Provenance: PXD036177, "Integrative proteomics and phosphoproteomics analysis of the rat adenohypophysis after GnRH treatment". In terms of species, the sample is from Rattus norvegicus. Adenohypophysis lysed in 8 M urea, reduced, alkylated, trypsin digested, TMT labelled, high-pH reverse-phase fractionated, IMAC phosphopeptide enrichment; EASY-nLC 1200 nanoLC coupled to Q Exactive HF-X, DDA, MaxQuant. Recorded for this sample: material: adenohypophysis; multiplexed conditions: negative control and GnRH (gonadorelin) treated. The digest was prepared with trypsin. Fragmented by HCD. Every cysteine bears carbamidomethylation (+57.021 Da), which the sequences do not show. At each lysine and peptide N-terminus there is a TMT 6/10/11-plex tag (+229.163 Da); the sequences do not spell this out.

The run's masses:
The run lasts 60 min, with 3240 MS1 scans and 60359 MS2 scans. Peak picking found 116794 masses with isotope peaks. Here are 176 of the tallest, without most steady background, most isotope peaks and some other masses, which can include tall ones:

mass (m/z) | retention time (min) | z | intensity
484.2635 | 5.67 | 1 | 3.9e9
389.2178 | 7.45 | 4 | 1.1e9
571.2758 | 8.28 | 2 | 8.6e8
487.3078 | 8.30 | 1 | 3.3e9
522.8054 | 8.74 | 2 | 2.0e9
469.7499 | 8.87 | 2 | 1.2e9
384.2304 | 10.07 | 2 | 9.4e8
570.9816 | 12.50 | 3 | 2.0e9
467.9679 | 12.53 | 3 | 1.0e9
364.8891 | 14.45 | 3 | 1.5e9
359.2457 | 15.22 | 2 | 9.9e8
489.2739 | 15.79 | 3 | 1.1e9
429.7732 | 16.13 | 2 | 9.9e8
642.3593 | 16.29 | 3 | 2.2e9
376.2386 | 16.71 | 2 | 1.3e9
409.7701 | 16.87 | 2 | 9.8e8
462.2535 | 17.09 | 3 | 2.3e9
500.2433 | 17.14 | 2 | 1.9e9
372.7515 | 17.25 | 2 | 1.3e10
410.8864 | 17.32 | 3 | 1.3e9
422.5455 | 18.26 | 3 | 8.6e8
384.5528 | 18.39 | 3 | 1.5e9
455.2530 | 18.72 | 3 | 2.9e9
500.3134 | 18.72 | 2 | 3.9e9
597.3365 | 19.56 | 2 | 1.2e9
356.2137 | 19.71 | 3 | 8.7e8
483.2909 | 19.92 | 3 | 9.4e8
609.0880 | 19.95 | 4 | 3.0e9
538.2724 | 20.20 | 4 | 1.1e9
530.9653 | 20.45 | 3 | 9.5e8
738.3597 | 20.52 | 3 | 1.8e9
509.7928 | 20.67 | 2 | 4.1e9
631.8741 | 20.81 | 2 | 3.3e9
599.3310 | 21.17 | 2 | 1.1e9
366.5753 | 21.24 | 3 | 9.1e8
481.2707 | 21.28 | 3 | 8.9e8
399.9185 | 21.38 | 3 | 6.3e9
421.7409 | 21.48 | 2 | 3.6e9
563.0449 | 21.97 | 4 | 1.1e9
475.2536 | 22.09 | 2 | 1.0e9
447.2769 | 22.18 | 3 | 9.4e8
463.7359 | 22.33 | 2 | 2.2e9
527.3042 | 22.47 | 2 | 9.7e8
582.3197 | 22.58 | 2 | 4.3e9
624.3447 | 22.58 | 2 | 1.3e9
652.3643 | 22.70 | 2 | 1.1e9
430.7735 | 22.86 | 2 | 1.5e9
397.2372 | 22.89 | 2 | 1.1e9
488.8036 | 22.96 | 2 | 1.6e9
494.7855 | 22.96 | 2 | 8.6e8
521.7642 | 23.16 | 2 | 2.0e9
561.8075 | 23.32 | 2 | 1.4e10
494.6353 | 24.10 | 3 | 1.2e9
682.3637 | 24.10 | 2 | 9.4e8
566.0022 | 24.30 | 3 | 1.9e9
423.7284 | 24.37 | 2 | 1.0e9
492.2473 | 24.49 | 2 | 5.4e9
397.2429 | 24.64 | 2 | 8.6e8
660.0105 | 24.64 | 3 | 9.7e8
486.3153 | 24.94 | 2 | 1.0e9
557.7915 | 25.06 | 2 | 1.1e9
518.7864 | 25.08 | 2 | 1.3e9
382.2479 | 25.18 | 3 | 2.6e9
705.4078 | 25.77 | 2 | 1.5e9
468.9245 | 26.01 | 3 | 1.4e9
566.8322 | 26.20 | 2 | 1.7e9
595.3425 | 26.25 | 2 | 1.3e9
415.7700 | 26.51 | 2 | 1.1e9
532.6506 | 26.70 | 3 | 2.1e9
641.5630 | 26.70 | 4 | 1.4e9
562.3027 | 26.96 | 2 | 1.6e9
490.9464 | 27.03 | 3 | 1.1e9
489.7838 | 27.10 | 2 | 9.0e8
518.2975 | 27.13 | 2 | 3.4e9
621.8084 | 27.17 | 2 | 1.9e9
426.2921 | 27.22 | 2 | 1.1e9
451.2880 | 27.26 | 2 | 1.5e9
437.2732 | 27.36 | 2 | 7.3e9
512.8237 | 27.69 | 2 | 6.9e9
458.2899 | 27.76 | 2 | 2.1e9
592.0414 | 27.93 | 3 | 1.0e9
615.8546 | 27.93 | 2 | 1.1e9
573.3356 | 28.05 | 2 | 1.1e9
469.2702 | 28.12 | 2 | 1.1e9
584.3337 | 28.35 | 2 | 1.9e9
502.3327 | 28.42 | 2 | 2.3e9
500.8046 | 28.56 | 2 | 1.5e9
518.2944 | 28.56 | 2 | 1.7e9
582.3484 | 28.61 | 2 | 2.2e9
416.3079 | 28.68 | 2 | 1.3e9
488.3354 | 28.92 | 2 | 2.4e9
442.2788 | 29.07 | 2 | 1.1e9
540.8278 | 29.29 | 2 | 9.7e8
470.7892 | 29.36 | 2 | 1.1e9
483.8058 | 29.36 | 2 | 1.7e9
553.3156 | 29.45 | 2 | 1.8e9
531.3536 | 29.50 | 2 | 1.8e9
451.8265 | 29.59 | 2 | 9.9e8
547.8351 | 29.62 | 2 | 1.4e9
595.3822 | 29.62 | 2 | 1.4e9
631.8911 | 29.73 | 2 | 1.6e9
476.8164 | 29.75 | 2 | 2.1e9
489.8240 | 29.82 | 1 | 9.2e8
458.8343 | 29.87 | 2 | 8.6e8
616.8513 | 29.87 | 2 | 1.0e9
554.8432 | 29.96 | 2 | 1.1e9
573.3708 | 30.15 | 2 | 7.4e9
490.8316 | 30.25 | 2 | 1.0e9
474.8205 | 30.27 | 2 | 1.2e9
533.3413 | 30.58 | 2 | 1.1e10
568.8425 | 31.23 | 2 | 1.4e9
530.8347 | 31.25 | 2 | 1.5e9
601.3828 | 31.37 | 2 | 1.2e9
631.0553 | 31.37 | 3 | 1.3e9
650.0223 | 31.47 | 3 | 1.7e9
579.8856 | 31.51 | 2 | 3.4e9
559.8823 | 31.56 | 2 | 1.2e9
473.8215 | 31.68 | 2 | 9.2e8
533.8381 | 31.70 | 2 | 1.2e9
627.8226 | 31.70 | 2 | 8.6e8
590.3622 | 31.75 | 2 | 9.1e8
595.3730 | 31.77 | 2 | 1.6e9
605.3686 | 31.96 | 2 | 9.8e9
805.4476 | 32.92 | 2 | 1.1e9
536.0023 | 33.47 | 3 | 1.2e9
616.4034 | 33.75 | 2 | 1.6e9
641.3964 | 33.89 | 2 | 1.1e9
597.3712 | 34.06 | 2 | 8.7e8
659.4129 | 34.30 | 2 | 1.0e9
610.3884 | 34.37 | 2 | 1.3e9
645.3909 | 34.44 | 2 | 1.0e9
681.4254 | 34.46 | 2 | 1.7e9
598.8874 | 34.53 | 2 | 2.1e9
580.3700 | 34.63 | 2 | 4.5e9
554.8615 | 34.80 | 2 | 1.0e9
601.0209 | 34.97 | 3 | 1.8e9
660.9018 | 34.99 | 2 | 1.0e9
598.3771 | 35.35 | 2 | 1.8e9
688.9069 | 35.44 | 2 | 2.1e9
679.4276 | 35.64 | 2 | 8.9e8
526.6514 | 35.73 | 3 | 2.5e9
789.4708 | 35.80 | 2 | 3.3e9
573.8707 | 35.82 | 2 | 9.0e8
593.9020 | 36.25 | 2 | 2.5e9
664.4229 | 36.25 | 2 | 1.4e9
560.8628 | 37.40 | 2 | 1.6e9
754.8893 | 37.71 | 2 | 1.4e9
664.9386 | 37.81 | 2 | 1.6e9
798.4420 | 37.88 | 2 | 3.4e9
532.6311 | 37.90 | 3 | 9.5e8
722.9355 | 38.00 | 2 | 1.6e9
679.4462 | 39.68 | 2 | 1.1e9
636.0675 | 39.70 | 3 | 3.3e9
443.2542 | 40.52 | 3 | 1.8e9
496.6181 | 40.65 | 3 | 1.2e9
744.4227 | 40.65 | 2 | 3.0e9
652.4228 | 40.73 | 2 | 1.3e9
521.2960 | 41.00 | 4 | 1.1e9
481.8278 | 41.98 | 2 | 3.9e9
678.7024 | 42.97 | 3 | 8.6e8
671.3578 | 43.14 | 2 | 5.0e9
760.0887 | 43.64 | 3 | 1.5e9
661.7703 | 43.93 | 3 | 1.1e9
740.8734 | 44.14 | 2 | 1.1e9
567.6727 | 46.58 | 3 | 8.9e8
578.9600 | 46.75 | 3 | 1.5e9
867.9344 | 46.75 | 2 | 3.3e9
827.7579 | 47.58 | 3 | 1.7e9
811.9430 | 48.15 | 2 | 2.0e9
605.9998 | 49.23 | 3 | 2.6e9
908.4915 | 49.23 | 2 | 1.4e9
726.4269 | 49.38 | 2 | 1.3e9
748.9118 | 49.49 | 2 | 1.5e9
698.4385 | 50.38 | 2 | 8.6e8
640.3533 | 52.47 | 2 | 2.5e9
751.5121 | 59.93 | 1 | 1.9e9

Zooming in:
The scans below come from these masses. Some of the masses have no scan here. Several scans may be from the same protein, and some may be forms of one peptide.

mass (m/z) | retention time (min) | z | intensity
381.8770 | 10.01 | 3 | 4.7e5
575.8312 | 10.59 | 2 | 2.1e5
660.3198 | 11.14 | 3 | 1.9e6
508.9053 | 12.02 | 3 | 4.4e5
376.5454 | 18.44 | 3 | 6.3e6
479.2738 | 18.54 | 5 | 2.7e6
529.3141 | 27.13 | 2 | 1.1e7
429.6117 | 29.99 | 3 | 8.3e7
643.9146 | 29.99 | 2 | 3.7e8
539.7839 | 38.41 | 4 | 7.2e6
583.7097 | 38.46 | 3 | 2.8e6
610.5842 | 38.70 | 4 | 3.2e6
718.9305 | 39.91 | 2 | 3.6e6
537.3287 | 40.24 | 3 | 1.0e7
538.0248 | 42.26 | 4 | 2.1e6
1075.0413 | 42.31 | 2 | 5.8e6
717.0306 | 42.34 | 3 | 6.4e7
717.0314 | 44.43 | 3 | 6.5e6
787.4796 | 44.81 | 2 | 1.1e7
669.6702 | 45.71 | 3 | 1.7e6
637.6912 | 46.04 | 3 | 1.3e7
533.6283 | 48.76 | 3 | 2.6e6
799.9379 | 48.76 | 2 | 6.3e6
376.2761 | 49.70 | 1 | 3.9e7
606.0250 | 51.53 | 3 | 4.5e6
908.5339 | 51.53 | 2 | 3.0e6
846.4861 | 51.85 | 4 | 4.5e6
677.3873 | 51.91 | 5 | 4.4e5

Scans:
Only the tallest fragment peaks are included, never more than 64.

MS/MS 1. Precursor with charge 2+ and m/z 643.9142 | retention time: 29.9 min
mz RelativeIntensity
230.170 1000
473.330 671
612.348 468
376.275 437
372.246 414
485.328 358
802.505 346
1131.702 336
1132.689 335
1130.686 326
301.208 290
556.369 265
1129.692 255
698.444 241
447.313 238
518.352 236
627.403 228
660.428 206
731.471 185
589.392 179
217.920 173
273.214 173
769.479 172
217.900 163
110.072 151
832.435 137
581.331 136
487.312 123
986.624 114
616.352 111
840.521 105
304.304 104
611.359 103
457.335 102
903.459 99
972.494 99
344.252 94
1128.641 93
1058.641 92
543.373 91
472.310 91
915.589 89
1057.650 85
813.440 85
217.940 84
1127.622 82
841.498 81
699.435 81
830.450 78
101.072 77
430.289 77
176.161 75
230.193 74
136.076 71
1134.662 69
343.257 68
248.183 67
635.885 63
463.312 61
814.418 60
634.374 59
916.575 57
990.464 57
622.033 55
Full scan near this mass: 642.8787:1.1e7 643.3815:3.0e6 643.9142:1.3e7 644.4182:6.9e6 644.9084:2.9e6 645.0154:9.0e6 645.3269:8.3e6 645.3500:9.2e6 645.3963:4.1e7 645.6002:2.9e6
Rank 1: AAIAAAAAAK
How sure: firm
Interpreted peaks:
230.17,intact tag
376.28,y1
372.25,b2
485.33,b3
802.51,y7
301.21,b1
556.37,b4
698.44,b6
447.31,y2
518.35,y3
627.40,b5
660.43,y5
731.47,y6
589.39,y4
273.21,a1
769.48,b7
986.62,y9
840.52,b8
457.34,a3
344.25,a2
915.59,y8
430.29,y2-NH3

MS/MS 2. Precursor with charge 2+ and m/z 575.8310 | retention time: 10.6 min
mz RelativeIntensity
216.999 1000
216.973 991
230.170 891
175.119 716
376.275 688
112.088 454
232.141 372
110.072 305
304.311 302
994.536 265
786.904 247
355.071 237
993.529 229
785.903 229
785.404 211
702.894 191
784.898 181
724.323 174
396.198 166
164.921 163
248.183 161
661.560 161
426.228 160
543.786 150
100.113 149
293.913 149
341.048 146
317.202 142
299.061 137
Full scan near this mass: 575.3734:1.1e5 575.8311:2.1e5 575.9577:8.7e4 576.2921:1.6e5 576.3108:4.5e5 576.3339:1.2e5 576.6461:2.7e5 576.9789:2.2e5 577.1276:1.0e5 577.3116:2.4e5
Rank 1: no reliable match

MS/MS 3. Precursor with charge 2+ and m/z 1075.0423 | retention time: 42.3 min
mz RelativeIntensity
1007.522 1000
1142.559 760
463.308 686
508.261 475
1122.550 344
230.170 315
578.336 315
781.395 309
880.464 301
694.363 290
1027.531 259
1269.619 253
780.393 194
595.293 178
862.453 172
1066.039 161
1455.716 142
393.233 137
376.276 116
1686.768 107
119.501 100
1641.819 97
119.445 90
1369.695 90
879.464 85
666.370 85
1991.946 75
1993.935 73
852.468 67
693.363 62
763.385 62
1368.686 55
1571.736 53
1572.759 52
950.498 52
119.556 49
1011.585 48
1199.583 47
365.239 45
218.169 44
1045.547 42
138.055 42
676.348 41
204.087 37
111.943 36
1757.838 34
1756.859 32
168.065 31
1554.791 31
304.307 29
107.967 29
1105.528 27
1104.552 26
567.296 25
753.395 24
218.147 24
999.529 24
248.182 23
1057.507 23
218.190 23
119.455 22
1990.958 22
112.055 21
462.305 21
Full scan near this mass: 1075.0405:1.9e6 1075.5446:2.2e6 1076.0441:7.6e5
Rank 1: YDSVSVFN(deam)GAVSDDSK
How sure: firm
Interpreted peaks:
1007.52,y8
1142.56,b8
463.31,y2
508.26,b2
1122.55,y9
230.17,intact tag
578.34,y3
781.40,b5
880.46,b6
694.36,b4
1027.53,b7
1269.62,y10
780.39,y5
595.29,b3
862.45,b6-H2O
1066.04,precursor-H2O(2+)
1455.72,y12
393.23,b1
376.28,y1
1686.77,b14
1641.82,y14
1369.70,b11
879.46,y6
666.37,a4
852.47,a6
693.36,y4
763.39,b5-H2O
1368.69,y11
1571.74,b13
950.50,y7
1199.58,b9
365.24,a1
676.35,b4-H2O
1756.86,y15
1554.79,y13
1105.53,y9-NH3
567.30,a3
753.40,a5

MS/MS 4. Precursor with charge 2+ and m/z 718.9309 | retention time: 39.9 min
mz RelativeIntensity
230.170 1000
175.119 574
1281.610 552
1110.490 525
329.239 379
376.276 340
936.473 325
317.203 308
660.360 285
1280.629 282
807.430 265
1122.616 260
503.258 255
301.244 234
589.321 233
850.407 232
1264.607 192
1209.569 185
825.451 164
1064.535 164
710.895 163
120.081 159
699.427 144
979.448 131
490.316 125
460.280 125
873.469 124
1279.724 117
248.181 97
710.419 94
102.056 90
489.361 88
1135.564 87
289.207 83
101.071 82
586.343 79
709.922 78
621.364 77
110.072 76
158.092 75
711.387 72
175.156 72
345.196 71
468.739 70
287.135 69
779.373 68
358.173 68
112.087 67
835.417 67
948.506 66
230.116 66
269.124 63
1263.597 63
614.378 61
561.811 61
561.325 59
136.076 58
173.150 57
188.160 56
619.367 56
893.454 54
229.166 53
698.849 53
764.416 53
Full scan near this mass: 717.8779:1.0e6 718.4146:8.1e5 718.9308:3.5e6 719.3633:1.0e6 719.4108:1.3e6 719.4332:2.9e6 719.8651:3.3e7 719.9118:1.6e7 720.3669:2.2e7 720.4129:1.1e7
Rank 1: DSQFQIIK
How sure: fair
Interpreted peaks:
230.17,intact tag
376.28,y1
317.20,a1
120.08,immonium F
710.42,precursor-NH3(2+)
489.36,y2
101.07,immonium Q
709.92,precursor-H2O(2+)
345.20,b1
835.42,b5
948.51,b6
Likely co-fragmented peptide: VMEAFEQAER [z=2] - y1 175.12, b2 460.28, y4 503.26, b3 589.32, b4 660.36, y6 779.37, b5 807.43, y7 850.41, b6 936.47, y8 979.45, b7 1064.54, y9 1110.49, b8 1135.56, b9 1264.61

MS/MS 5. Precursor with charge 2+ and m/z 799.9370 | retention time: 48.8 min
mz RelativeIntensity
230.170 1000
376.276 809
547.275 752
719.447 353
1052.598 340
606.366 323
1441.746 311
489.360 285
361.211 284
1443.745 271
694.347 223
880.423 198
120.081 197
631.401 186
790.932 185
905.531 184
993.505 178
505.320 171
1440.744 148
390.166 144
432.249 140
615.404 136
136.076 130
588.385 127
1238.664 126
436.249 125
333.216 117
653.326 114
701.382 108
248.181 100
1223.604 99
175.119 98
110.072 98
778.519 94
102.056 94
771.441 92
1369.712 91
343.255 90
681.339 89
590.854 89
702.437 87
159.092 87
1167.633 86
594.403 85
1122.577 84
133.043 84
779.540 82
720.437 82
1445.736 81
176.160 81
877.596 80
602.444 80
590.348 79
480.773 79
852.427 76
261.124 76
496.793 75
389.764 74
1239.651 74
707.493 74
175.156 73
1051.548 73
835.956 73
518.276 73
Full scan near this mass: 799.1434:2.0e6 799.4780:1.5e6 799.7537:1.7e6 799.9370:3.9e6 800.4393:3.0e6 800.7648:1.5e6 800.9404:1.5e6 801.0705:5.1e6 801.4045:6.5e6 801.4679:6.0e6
Rank 1: MADFWLTEK
How sure: firm
Interpreted peaks:
230.17,intact tag
376.28,y1
547.28,b3
719.45,y4
1052.60,y6
606.37,y3
361.21,b1
694.35,b4
880.42,b5
120.08,immonium F
790.93,precursor-H2O(2+)
905.53,y5
993.51,b6
505.32,y2
432.25,b2
1238.66,y8
333.22,a1
1223.60,b8
102.06,immonium E
159.09,immonium W
1167.63,y7
852.43,a5

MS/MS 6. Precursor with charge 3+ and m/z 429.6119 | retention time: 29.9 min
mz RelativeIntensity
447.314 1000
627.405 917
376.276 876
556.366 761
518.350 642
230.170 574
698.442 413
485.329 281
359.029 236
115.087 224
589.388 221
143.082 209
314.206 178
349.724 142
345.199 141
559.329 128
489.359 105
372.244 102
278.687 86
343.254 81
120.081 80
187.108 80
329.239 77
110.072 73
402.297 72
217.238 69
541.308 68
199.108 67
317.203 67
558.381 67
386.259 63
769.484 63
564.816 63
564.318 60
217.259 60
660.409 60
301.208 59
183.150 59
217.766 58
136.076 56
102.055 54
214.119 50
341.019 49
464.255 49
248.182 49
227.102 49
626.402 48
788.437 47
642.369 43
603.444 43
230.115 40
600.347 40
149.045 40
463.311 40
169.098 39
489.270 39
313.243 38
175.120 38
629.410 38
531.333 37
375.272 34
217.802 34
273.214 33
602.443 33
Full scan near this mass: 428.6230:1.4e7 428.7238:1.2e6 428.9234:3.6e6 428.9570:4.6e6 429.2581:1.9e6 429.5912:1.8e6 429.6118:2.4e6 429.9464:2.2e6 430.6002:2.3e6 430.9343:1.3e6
Same neutral mass as scan 1, at another charge and at about the same time. Recurring here: that scan's b4, b5, b6, b7, y1, y2, y3 and y4.
Rank 1: AAIAAAAAAK
How sure: firm
Interpreted peaks:
447.31,y2
627.41,b5
376.28,y1
556.37,b4
518.35,y3
230.17,intact tag
698.44,b6
485.33,b3
115.09,int AA-CO
589.39,y4
143.08,int AA
372.24,b2
769.48,b7
301.21,b1
214.12,int AAA
273.21,a1

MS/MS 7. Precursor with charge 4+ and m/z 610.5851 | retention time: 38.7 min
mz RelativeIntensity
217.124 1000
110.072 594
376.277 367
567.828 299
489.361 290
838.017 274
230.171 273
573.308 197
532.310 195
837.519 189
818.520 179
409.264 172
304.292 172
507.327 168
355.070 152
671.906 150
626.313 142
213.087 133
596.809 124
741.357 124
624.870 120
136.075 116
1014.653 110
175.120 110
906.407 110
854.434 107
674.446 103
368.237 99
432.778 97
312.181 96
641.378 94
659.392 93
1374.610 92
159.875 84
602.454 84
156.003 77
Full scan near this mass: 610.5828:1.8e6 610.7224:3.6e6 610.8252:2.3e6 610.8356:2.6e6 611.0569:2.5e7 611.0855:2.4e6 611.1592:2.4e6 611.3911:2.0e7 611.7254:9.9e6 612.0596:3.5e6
Rank 1: AVVVHQAEALPGPSLDQWHR
How sure: good
Interpreted peaks:
110.07,immonium H
567.83,b9(2+)
230.17,intact tag
532.31,b8(2+)
626.31,y4
741.36,y5
175.12,y1
854.43,y6
368.24,b5(2+)
312.18,y2

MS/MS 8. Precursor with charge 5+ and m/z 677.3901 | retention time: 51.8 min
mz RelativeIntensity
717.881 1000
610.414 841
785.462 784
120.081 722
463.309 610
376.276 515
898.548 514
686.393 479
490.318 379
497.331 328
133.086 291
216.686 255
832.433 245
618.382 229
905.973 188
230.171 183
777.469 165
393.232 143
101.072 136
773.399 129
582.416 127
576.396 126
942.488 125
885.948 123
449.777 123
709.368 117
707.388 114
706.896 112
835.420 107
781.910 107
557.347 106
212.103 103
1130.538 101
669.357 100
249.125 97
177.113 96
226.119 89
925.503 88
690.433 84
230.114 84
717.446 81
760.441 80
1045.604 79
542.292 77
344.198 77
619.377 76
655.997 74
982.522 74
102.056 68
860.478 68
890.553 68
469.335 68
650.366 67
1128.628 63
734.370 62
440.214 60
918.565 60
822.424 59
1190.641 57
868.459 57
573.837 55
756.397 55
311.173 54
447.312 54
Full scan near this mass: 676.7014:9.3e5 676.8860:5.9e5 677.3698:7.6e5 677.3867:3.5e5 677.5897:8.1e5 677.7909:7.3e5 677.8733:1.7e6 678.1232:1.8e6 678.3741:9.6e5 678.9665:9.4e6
Rank 1: GPILPPESFVVLYRPNQDQILSNLSK
How sure: good
Interpreted peaks:
610.41,b4
120.08,immonium F
463.31,y2
376.28,y1
497.33,b3
230.17,intact tag
777.47,y5
101.07,immonium Q
582.42,a4
576.40,y3
557.35,y8-H2O(2+)
690.43,y4
760.44,y5-NH3
102.06,immonium E
860.48,y20(3+)
890.55,y6
469.34,a3
1190.64,b19(2+)

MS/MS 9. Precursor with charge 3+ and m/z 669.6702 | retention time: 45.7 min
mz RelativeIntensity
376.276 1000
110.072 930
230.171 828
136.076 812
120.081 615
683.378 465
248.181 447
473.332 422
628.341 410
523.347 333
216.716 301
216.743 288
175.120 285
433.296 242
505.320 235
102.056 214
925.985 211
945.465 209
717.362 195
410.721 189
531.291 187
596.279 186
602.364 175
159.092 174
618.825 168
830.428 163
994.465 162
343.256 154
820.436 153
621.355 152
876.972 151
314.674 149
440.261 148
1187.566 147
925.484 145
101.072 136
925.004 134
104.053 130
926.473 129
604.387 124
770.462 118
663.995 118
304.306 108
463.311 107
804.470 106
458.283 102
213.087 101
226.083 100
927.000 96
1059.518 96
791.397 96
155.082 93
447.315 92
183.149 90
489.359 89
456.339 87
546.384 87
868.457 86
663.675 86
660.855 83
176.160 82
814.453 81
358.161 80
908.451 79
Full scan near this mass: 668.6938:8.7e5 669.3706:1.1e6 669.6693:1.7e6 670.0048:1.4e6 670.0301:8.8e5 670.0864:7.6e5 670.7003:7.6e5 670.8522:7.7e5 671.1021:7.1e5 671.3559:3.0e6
Rank 1: WWDLDNQHCFK
How sure: firm
Interpreted peaks:
376.28,y1
110.07,immonium H
230.17,intact tag
120.08,immonium F
683.38,y3
523.35,y2
945.47,b5
717.36,b3
410.72,y4(2+)
159.09,immonium W
830.43,b4
820.44,y4
1187.57,b7
101.07,immonium Q
664.00,precursor-NH3(3+)
1059.52,b6
663.68,precursor-H2O(3+)

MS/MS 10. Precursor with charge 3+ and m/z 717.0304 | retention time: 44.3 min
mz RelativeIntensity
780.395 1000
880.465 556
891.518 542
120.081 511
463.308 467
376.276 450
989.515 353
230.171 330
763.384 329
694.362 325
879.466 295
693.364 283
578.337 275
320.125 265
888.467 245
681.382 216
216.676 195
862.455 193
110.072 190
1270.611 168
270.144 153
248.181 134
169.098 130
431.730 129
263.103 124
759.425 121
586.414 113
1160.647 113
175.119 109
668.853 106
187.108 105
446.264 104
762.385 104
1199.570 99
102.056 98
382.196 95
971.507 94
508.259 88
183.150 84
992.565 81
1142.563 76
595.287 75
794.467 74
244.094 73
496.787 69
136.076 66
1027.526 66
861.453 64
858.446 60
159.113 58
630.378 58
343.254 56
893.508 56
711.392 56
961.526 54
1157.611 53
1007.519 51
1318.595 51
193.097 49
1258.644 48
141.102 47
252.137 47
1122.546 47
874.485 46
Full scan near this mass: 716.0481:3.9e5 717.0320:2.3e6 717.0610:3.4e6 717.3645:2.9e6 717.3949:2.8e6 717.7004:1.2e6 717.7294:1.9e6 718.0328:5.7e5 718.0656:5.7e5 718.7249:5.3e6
Same neutral mass as scan 3, in a different charge state, but 2 min later. Recurring here: that scan's y1, y2, y3, y4, y5, y6, y8 and y9.
Rank 1: YDSVSVFN(deam)GAVSDDSK
How sure: firm
Interpreted peaks:
780.40,y5
880.47,b6
120.08,immonium F
463.31,y2
376.28,y1
989.52,y8-H2O
230.17,intact tag
763.38,b5-H2O
694.36,b4
879.47,y6
693.36,y4
578.34,y3
320.13,int FN(deam)G
862.46,b6-H2O
1270.61,b10
169.10,int SV-H2O
431.73,y6-NH3(2+)
263.10,int FN(deam)
187.11,int SV
762.39,y5-H2O
1199.57,b9
508.26,b2
1142.56,b8
595.29,b3
244.09,int N(deam)GA
136.08,immonium Y
1027.53,b7
861.45,y6-H2O
159.11,int SV-CO
1007.52,y8
1122.55,y9

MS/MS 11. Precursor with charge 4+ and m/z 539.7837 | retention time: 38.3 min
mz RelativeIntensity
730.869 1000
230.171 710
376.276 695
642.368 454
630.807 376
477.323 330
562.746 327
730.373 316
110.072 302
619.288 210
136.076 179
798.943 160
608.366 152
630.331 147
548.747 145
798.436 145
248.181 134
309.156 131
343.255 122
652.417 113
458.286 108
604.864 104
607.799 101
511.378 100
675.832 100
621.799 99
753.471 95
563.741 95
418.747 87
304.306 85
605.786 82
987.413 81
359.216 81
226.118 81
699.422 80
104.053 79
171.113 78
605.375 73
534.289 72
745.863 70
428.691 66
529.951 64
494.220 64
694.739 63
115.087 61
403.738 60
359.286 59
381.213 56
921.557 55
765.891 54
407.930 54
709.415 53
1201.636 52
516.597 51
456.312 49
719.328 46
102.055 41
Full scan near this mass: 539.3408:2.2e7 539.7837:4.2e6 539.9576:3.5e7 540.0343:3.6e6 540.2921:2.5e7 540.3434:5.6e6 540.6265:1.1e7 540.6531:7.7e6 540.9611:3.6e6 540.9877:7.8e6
Rank 1: CVDDHMHLIPTMTK
How sure: firm
Interpreted peaks:
230.17,intact tag
376.28,y1
642.37,y9-NH3(2+)
477.32,y2
562.75,b7(2+)
110.07,immonium H
619.29,b8(2+)
608.37,y3
675.83,b9(2+)
987.41,b6
104.05,immonium M
428.69,b5(2+)
494.22,b6(2+)
403.74,y5(2+)
709.42,y4
719.33,b4

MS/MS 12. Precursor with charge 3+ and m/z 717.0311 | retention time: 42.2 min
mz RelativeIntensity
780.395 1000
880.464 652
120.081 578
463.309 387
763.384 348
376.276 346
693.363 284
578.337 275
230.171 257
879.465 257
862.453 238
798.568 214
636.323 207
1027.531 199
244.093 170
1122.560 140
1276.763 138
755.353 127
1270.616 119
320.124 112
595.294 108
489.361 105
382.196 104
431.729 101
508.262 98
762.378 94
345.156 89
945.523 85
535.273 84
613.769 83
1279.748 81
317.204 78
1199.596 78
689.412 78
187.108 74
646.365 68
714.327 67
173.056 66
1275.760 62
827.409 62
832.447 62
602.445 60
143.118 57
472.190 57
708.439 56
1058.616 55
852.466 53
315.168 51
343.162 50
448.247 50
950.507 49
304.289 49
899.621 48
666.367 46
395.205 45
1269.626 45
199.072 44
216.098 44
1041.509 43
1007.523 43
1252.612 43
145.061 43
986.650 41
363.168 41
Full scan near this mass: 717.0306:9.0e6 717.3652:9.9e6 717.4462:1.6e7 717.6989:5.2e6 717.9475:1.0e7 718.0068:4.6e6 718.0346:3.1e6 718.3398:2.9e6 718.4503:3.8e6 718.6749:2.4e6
Same neutral mass as scan 3, at another charge and at about the same time. Recurring here: that scan's y3, y4, y5, y6, y7, y8, y9 and y10.
Rank 1: YDSVSVFN(deam)GAVSDDSK
How sure: firm
Interpreted peaks:
780.40,y5
880.46,b6
120.08,immonium F
463.31,y2
763.38,b5-H2O
376.28,y1
693.36,y4
578.34,y3
230.17,intact tag
879.47,y6
862.45,b6-H2O
1027.53,b7
244.09,int N(deam)GA
1122.56,y9
1270.62,b10
320.12,int FN(deam)G
595.29,b3
508.26,b2
762.38,y5-H2O
187.11,int SV
173.06,int N(deam)G
852.47,a6
315.17,int GAVS
343.16,int N(deam)GAV
950.51,y7
1269.63,y10
1007.52,y8
1252.61,b10-H2O
145.06,int N(deam)G-CO

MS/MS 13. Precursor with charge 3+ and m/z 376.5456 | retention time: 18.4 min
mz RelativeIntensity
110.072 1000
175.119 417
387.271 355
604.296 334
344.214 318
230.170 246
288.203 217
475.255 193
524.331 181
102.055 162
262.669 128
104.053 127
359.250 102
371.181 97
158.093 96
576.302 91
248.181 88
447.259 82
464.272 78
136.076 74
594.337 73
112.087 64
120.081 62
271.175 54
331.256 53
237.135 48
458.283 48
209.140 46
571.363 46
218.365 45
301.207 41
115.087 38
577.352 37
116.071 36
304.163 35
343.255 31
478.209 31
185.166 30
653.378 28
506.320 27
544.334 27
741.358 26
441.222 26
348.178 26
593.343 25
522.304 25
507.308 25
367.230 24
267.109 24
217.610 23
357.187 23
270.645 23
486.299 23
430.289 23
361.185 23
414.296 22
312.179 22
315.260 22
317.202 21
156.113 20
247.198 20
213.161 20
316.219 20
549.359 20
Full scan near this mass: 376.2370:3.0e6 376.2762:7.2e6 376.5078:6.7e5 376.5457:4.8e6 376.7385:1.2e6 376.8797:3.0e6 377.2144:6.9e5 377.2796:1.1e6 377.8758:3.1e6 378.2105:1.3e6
Rank 1: NMEHVLR
How sure: firm
Interpreted peaks:
110.07,immonium H
175.12,y1
387.27,y3
604.30,b3
344.21,b1
230.17,intact tag
288.20,y2
475.26,b2
524.33,y4
102.06,immonium E
262.67,y4(2+)
104.05,immonium M
371.18,b4(2+)
158.09,y1-NH3
576.30,a3
447.26,a2
112.09,immonium R-NH3
271.18,y2-NH3
237.14,int HV
209.14,int HV-CO
185.17,int VL-CO
653.38,y5
506.32,y4-H2O
741.36,b4
507.31,y4-NH3
267.11,int EH
213.16,int VL
316.22,a1

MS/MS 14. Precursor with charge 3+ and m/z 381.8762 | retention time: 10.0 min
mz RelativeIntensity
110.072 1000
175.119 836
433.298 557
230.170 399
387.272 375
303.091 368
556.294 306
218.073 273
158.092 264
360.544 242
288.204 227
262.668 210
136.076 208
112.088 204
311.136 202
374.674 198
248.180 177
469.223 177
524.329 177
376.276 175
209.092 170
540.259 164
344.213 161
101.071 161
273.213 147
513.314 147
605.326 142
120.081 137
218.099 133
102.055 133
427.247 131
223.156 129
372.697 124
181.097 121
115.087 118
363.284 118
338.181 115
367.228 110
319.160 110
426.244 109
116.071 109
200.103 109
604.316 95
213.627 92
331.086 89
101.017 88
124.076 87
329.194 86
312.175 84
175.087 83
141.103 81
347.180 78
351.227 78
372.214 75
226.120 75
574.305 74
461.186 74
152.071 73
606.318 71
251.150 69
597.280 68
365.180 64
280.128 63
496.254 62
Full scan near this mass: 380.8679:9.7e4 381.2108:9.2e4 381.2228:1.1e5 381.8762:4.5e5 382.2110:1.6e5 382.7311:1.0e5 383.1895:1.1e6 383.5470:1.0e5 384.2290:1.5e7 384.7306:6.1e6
Relative to scan 13, this peptide measures about 15.99 Da heavier. The peaks in common include that scan's b1, y1, y2, y3, y4 and y4(2+).
Rank 1: NM(ox)EHVLR
How sure: firm
Interpreted peaks:
110.07,immonium H
175.12,y1
230.17,intact tag
387.27,y3
556.29,b3-CH4SO
158.09,y1-NH3
360.54,precursor-CH4SO(3+)
288.20,y2
262.67,y4(2+)
112.09,immonium R-NH3
524.33,y4
344.21,b1
102.06,immonium E
427.25,b2-CH4SO

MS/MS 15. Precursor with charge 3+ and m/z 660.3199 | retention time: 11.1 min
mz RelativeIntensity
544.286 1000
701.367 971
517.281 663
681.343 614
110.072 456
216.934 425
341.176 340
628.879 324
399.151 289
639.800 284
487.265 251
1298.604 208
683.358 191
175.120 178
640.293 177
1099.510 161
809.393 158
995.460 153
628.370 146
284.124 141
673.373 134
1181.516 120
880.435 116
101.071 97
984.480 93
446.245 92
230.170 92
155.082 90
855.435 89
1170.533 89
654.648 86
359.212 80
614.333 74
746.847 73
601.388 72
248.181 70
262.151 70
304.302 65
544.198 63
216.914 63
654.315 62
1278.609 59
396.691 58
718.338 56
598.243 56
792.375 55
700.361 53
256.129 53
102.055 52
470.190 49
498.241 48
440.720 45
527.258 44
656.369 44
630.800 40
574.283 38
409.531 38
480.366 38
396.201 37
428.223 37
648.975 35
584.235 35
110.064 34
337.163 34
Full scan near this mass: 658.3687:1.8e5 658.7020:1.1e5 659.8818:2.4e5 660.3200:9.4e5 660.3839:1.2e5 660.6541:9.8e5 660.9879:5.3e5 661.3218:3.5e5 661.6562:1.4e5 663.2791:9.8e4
Rank 1: ESAPSPGEDAQHGPQSR
How sure: firm
Interpreted peaks:
544.29,y5
701.37,b5
517.28,b3
681.34,y6
110.07,immonium H
341.18,y6(2+)
399.15,int PGED
639.80,y12(2+)
487.27,y4
1298.60,b11
683.36,b5-H2O
175.12,y1
1099.51,b9
809.39,y7
995.46,y9
284.12,int PGE
673.37,a5
1181.52,y11
880.44,y8
101.07,immonium Q
984.48,b8
446.25,b2
230.17,intact tag
155.08,int PG
855.44,b7
1170.53,b10
654.65,precursor-NH3(3+)
359.21,b1
614.33,b4
746.85,b13(2+)
262.15,y2
654.32,precursor-H2O(3+)
396.69,y7-NH3(2+)
718.34,b12(2+)
598.24,int PGEDAQ
792.38,y7-NH3
256.13,int SAP
102.06,immonium E
470.19,int PGEDA
498.24,y9(2+)
440.72,y8(2+)
527.26,y5-NH3
630.80,y12-H2O(2+)
396.20,y7-H2O(2+)
337.16,int AQH

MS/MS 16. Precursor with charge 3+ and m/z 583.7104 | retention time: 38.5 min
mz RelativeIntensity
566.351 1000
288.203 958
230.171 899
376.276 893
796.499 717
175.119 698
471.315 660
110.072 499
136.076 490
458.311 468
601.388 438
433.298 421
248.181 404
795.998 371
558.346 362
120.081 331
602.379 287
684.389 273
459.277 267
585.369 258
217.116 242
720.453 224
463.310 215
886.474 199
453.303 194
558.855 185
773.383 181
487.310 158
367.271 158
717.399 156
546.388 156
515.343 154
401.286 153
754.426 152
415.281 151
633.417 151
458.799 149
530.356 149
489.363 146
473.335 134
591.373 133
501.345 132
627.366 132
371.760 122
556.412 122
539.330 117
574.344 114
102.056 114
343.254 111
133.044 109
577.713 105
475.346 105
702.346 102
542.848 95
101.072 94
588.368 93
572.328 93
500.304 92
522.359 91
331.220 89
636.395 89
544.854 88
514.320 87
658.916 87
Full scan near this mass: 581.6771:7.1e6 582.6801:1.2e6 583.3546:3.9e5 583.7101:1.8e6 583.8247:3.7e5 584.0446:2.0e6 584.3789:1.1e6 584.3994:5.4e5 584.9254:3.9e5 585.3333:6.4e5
Rank 1: IKESLSSIGK
How sure: firm
Interpreted peaks:
230.17,intact tag
376.28,y1
433.30,y2
602.38,b7(2+)
720.45,y5
558.86,b6(2+)
546.39,y3
515.34,b5(2+)
415.28,b3(2+)
633.42,y4
458.80,b4(2+)
102.06,immonium E
343.25,b1
577.71,precursor-H2O(3+)
658.92,b8(2+)

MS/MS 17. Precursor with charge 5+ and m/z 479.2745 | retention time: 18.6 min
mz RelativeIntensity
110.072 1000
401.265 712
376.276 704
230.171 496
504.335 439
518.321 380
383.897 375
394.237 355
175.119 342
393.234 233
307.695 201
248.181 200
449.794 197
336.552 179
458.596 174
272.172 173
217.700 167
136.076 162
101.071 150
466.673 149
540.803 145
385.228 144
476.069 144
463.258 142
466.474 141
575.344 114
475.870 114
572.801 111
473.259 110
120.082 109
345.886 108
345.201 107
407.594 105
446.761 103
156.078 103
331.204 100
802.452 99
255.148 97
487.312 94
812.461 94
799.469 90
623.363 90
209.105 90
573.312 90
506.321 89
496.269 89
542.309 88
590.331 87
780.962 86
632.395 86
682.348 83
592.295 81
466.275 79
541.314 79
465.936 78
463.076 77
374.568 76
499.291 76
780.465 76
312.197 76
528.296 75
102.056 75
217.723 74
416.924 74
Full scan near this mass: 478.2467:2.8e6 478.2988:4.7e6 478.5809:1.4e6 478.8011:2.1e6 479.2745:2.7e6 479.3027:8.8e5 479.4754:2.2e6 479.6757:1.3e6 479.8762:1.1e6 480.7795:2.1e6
Rank 1: DVKPHNVM(ox)IDHQQK
How sure: firm
Interpreted peaks:
110.07,immonium H
401.27,b3(2+)
376.28,y1
230.17,intact tag
504.34,y2
518.32,b5(2+)
383.90,b6(3+)
449.79,b4(2+)
101.07,immonium Q
466.67,precursor-CH4SO(5+)+i
540.80,y7-CH4SO(2+)
385.23,y4(2+)
476.07,precursor-NH3(5+)+i
466.47,precursor-CH4SO(5+)
575.34,b6(2+)
475.87,precursor-NH3(5+)
572.80,y7(2+)
345.89,b5(3+)
345.20,b1
487.31,y2-NH3
812.46,b10(2+)
632.40,y3
466.28,b8(3+)+i
465.94,b8(3+)
499.29,y6(2+)
416.92,b7(3+)

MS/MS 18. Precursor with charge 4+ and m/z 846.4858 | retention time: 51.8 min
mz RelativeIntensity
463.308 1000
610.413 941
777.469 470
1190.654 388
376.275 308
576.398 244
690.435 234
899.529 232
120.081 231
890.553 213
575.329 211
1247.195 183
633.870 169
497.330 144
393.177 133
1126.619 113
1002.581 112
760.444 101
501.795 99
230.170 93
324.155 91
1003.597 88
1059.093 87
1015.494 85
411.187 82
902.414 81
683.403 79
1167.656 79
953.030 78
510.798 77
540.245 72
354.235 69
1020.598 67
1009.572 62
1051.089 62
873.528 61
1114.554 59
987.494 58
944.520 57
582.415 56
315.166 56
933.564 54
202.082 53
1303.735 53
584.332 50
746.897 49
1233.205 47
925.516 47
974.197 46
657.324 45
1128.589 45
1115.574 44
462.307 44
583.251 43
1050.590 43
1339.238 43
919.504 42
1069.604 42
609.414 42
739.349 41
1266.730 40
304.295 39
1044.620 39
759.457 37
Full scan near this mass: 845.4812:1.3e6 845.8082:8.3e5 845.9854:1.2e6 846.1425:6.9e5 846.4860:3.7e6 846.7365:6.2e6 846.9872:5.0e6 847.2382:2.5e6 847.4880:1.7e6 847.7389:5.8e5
The same neutral mass as scan 8, in a different charge state and at about the same time. Shared peaks include that scan's b4, b19(2+), y1, y2, y3, y4, y5 and y6.
Rank 1: GPILPPESFVVLYRPNQDQILSNLSK
How sure: firm
Interpreted peaks:
463.31,y2
610.41,b4
777.47,y5
1190.65,b19(2+)
376.28,y1
576.40,y3
690.44,y4
899.53,b14(2+)
120.08,immonium F
890.55,y6
1247.20,b20(2+)
497.33,b3
1126.62,b18(2+)
1002.58,b8-H2O
760.44,y5-NH3
230.17,intact tag
324.16,int PPE
1059.09,y16(2+)
411.19,int PPES
1167.66,b9
953.03,y14(2+)
1020.60,b8
1009.57,y15(2+)
1051.09,y16-NH3(2+)+i
873.53,y6-NH3
944.52,y14-NH3(2+)
582.42,a4
315.17,int LSN
933.56,b7
202.08,int SN
1303.74,b21(2+)
657.32,int PPESFV
583.25,int PNQDQ
1050.59,y16-NH3(2+)
1266.73,b10
759.46,y5-H2O

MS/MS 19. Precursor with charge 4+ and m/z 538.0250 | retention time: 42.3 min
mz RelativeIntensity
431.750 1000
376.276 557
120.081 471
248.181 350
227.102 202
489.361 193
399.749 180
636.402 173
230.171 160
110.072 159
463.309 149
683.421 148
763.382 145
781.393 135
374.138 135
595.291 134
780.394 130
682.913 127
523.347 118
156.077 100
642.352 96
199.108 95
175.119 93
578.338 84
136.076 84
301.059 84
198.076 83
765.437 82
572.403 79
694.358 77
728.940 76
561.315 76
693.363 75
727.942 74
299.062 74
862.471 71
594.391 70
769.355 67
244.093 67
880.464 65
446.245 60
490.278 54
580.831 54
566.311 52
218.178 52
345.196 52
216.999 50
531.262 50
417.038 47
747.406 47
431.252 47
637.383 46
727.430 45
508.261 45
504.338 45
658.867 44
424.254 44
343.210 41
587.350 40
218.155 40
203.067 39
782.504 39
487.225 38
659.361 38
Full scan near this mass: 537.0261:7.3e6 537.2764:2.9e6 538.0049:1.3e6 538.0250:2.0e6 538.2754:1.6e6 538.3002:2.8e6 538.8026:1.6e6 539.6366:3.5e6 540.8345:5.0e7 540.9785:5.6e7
The same neutral mass as scan 12, at another charge and at about the same time. The peaks in common include that scan's b2, b3, b6, y1, y2, y3, y4 and y5.
Rank 1: YDSVSVFN(deam)GAVSDDSK
How sure: good
Interpreted peaks:
376.28,y1
120.08,immonium F
230.17,intact tag
463.31,y2
763.38,b5-H2O
781.39,b5
595.29,b3
780.39,y5
578.34,y3
136.08,immonium Y
694.36,b4
561.32,y3-NH3
693.36,y4
244.09,int N(deam)GA
880.46,b6
508.26,b2

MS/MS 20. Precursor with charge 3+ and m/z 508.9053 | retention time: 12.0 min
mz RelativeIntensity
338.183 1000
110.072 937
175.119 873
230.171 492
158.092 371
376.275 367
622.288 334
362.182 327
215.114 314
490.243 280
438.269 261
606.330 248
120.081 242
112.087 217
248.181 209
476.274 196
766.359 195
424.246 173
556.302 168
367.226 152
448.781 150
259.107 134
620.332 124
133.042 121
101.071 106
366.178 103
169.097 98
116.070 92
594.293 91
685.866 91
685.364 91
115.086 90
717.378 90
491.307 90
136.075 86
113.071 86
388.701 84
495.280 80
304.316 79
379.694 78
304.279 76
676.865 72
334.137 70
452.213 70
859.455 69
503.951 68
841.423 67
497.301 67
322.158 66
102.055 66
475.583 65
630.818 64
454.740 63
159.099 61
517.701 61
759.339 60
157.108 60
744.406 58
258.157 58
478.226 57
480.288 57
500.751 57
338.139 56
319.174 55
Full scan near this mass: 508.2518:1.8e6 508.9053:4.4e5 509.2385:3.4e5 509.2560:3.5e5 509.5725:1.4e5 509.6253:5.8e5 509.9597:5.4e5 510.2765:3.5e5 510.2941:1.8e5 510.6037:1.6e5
Rank 1: CTMHCN(deam)DK
How sure: good
Interpreted peaks:
110.07,immonium H
230.17,intact tag
376.28,y1
622.29,b3
606.33,y3
766.36,y4
133.04,immonium C(cam)
594.29,a3
491.31,y2
452.21,y5(2+)
517.70,b6(2+)
759.34,b4

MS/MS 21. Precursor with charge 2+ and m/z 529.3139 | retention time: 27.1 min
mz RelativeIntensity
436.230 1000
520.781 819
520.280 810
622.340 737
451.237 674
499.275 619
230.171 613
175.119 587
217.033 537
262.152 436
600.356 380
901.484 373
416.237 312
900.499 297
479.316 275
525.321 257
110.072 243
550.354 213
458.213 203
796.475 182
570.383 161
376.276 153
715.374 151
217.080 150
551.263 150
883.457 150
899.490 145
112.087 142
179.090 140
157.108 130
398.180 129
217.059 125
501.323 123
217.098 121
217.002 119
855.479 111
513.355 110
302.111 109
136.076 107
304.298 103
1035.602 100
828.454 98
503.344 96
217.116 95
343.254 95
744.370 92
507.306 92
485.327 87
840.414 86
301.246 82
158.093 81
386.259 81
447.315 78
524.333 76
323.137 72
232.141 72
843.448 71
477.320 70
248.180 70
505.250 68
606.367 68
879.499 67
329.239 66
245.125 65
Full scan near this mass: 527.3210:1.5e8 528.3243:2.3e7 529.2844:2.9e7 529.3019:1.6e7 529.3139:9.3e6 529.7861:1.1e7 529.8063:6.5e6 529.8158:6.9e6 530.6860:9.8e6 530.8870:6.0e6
Rank 1: LGLGPESR
How sure: fair
Interpreted peaks:
230.17,intact tag
175.12,y1
262.15,y2
796.48,b6
570.38,b4
715.37,y7
112.09,immonium R-NH3
157.11,y1-H2O
513.36,b3
343.25,b1
158.09,y1-NH3
245.13,y2-NH3

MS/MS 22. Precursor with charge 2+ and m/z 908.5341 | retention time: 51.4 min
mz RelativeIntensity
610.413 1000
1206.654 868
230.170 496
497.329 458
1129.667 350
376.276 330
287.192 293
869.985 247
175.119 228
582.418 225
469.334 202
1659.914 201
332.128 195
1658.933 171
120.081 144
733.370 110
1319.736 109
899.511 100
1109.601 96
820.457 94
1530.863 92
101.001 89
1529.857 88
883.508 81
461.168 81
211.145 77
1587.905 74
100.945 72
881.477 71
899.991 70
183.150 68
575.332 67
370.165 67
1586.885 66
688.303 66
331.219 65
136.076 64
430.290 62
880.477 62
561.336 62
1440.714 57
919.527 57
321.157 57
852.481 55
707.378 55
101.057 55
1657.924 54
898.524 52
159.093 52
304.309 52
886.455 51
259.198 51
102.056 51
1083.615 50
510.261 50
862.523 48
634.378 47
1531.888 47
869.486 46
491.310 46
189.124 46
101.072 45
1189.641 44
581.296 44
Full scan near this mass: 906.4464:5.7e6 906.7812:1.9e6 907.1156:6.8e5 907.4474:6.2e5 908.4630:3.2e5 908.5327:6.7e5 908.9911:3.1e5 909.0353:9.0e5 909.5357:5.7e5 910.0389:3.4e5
Rank 1: GPILPPESFVVLYR
How sure: good
Interpreted peaks:
610.41,b4
1206.65,y10
230.17,intact tag
497.33,b3
287.19,b1
175.12,y1
582.42,a4
469.33,a3
120.08,immonium F
1319.74,y11
1109.60,y9
883.51,y7
211.15,int PI
183.15,int PI-CO
136.08,immonium Y
321.16,y2-NH3
259.20,a1
102.06,immonium E

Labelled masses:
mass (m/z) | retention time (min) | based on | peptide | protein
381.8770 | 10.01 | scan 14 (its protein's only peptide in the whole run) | NM(ox)EHVLR | Trim35 (rests on one peptide)
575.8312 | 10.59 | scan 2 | unassigned | -
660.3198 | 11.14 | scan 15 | ESAPSPGEDAQHGPQSR | Pcolce
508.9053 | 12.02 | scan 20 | CTMHCN(deam)DK | Fam136a
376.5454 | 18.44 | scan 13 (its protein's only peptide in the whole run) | NMEHVLR | Trim35 (rests on one peptide)
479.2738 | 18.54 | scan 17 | DVKPHNVM(ox)IDHQQK | Csnk2a2
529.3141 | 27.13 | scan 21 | LGLGPESR (uncertain) | Mrpl17, if the peptide is right
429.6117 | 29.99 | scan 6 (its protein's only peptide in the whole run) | AAIAAAAAAK | Rpl14 (rests on one peptide)
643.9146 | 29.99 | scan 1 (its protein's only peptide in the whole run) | AAIAAAAAAK | Rpl14 (rests on one peptide)
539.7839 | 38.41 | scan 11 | CVDDHMHLIPTMTK | Fam136a
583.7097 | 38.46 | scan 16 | IKESLSSIGK | Fam136a
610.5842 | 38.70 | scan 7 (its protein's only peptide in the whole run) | AVVVHQAEALPGPSLDQWHR | Arl6ip4 (rests on one peptide)
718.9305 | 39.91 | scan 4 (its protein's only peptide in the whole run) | DSQFQIIK (uncertain) | Snrnp48, if the peptide is right (rests on one peptide)
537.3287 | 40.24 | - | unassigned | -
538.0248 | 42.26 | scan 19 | YDSVSVFN(deam)GAVSDDSK | Pcolce
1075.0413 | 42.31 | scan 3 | YDSVSVFN(deam)GAVSDDSK | Pcolce
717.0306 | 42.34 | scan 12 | YDSVSVFN(deam)GAVSDDSK | Pcolce
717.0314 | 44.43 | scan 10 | YDSVSVFN(deam)GAVSDDSK | Pcolce
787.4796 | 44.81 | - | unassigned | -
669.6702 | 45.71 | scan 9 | WWDLDNQHCFK | Wdr3
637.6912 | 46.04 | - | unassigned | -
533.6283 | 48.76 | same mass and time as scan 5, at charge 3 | MADFWLTEK | Mrpl17
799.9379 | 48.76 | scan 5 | MADFWLTEK | Mrpl17
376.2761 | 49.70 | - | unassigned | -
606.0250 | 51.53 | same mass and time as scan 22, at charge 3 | GPILPPESFVVLYR | Pcolce
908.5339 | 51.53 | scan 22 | GPILPPESFVVLYR | Pcolce
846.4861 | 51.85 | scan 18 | GPILPPESFVVLYRPNQDQILSNLSK | Pcolce
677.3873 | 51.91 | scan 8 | GPILPPESFVVLYRPNQDQILSNLSK | Pcolce

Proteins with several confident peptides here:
- Scans 3, 8, 10, 12, 15, 18, 19 and 22: 4 peptides of Procollagen C-endopeptidase enhancer 1 (Pcolce, O08628). These scans cover residues 214-229, 280-296 and 432-457 of its 468 residues.
- Scans 11, 16 and 20: 3 peptides of Protein FAM136A (Fam136a, B0BN94). These scans cover residues 82-89, 114-127 and 129-138 of its 138 residues.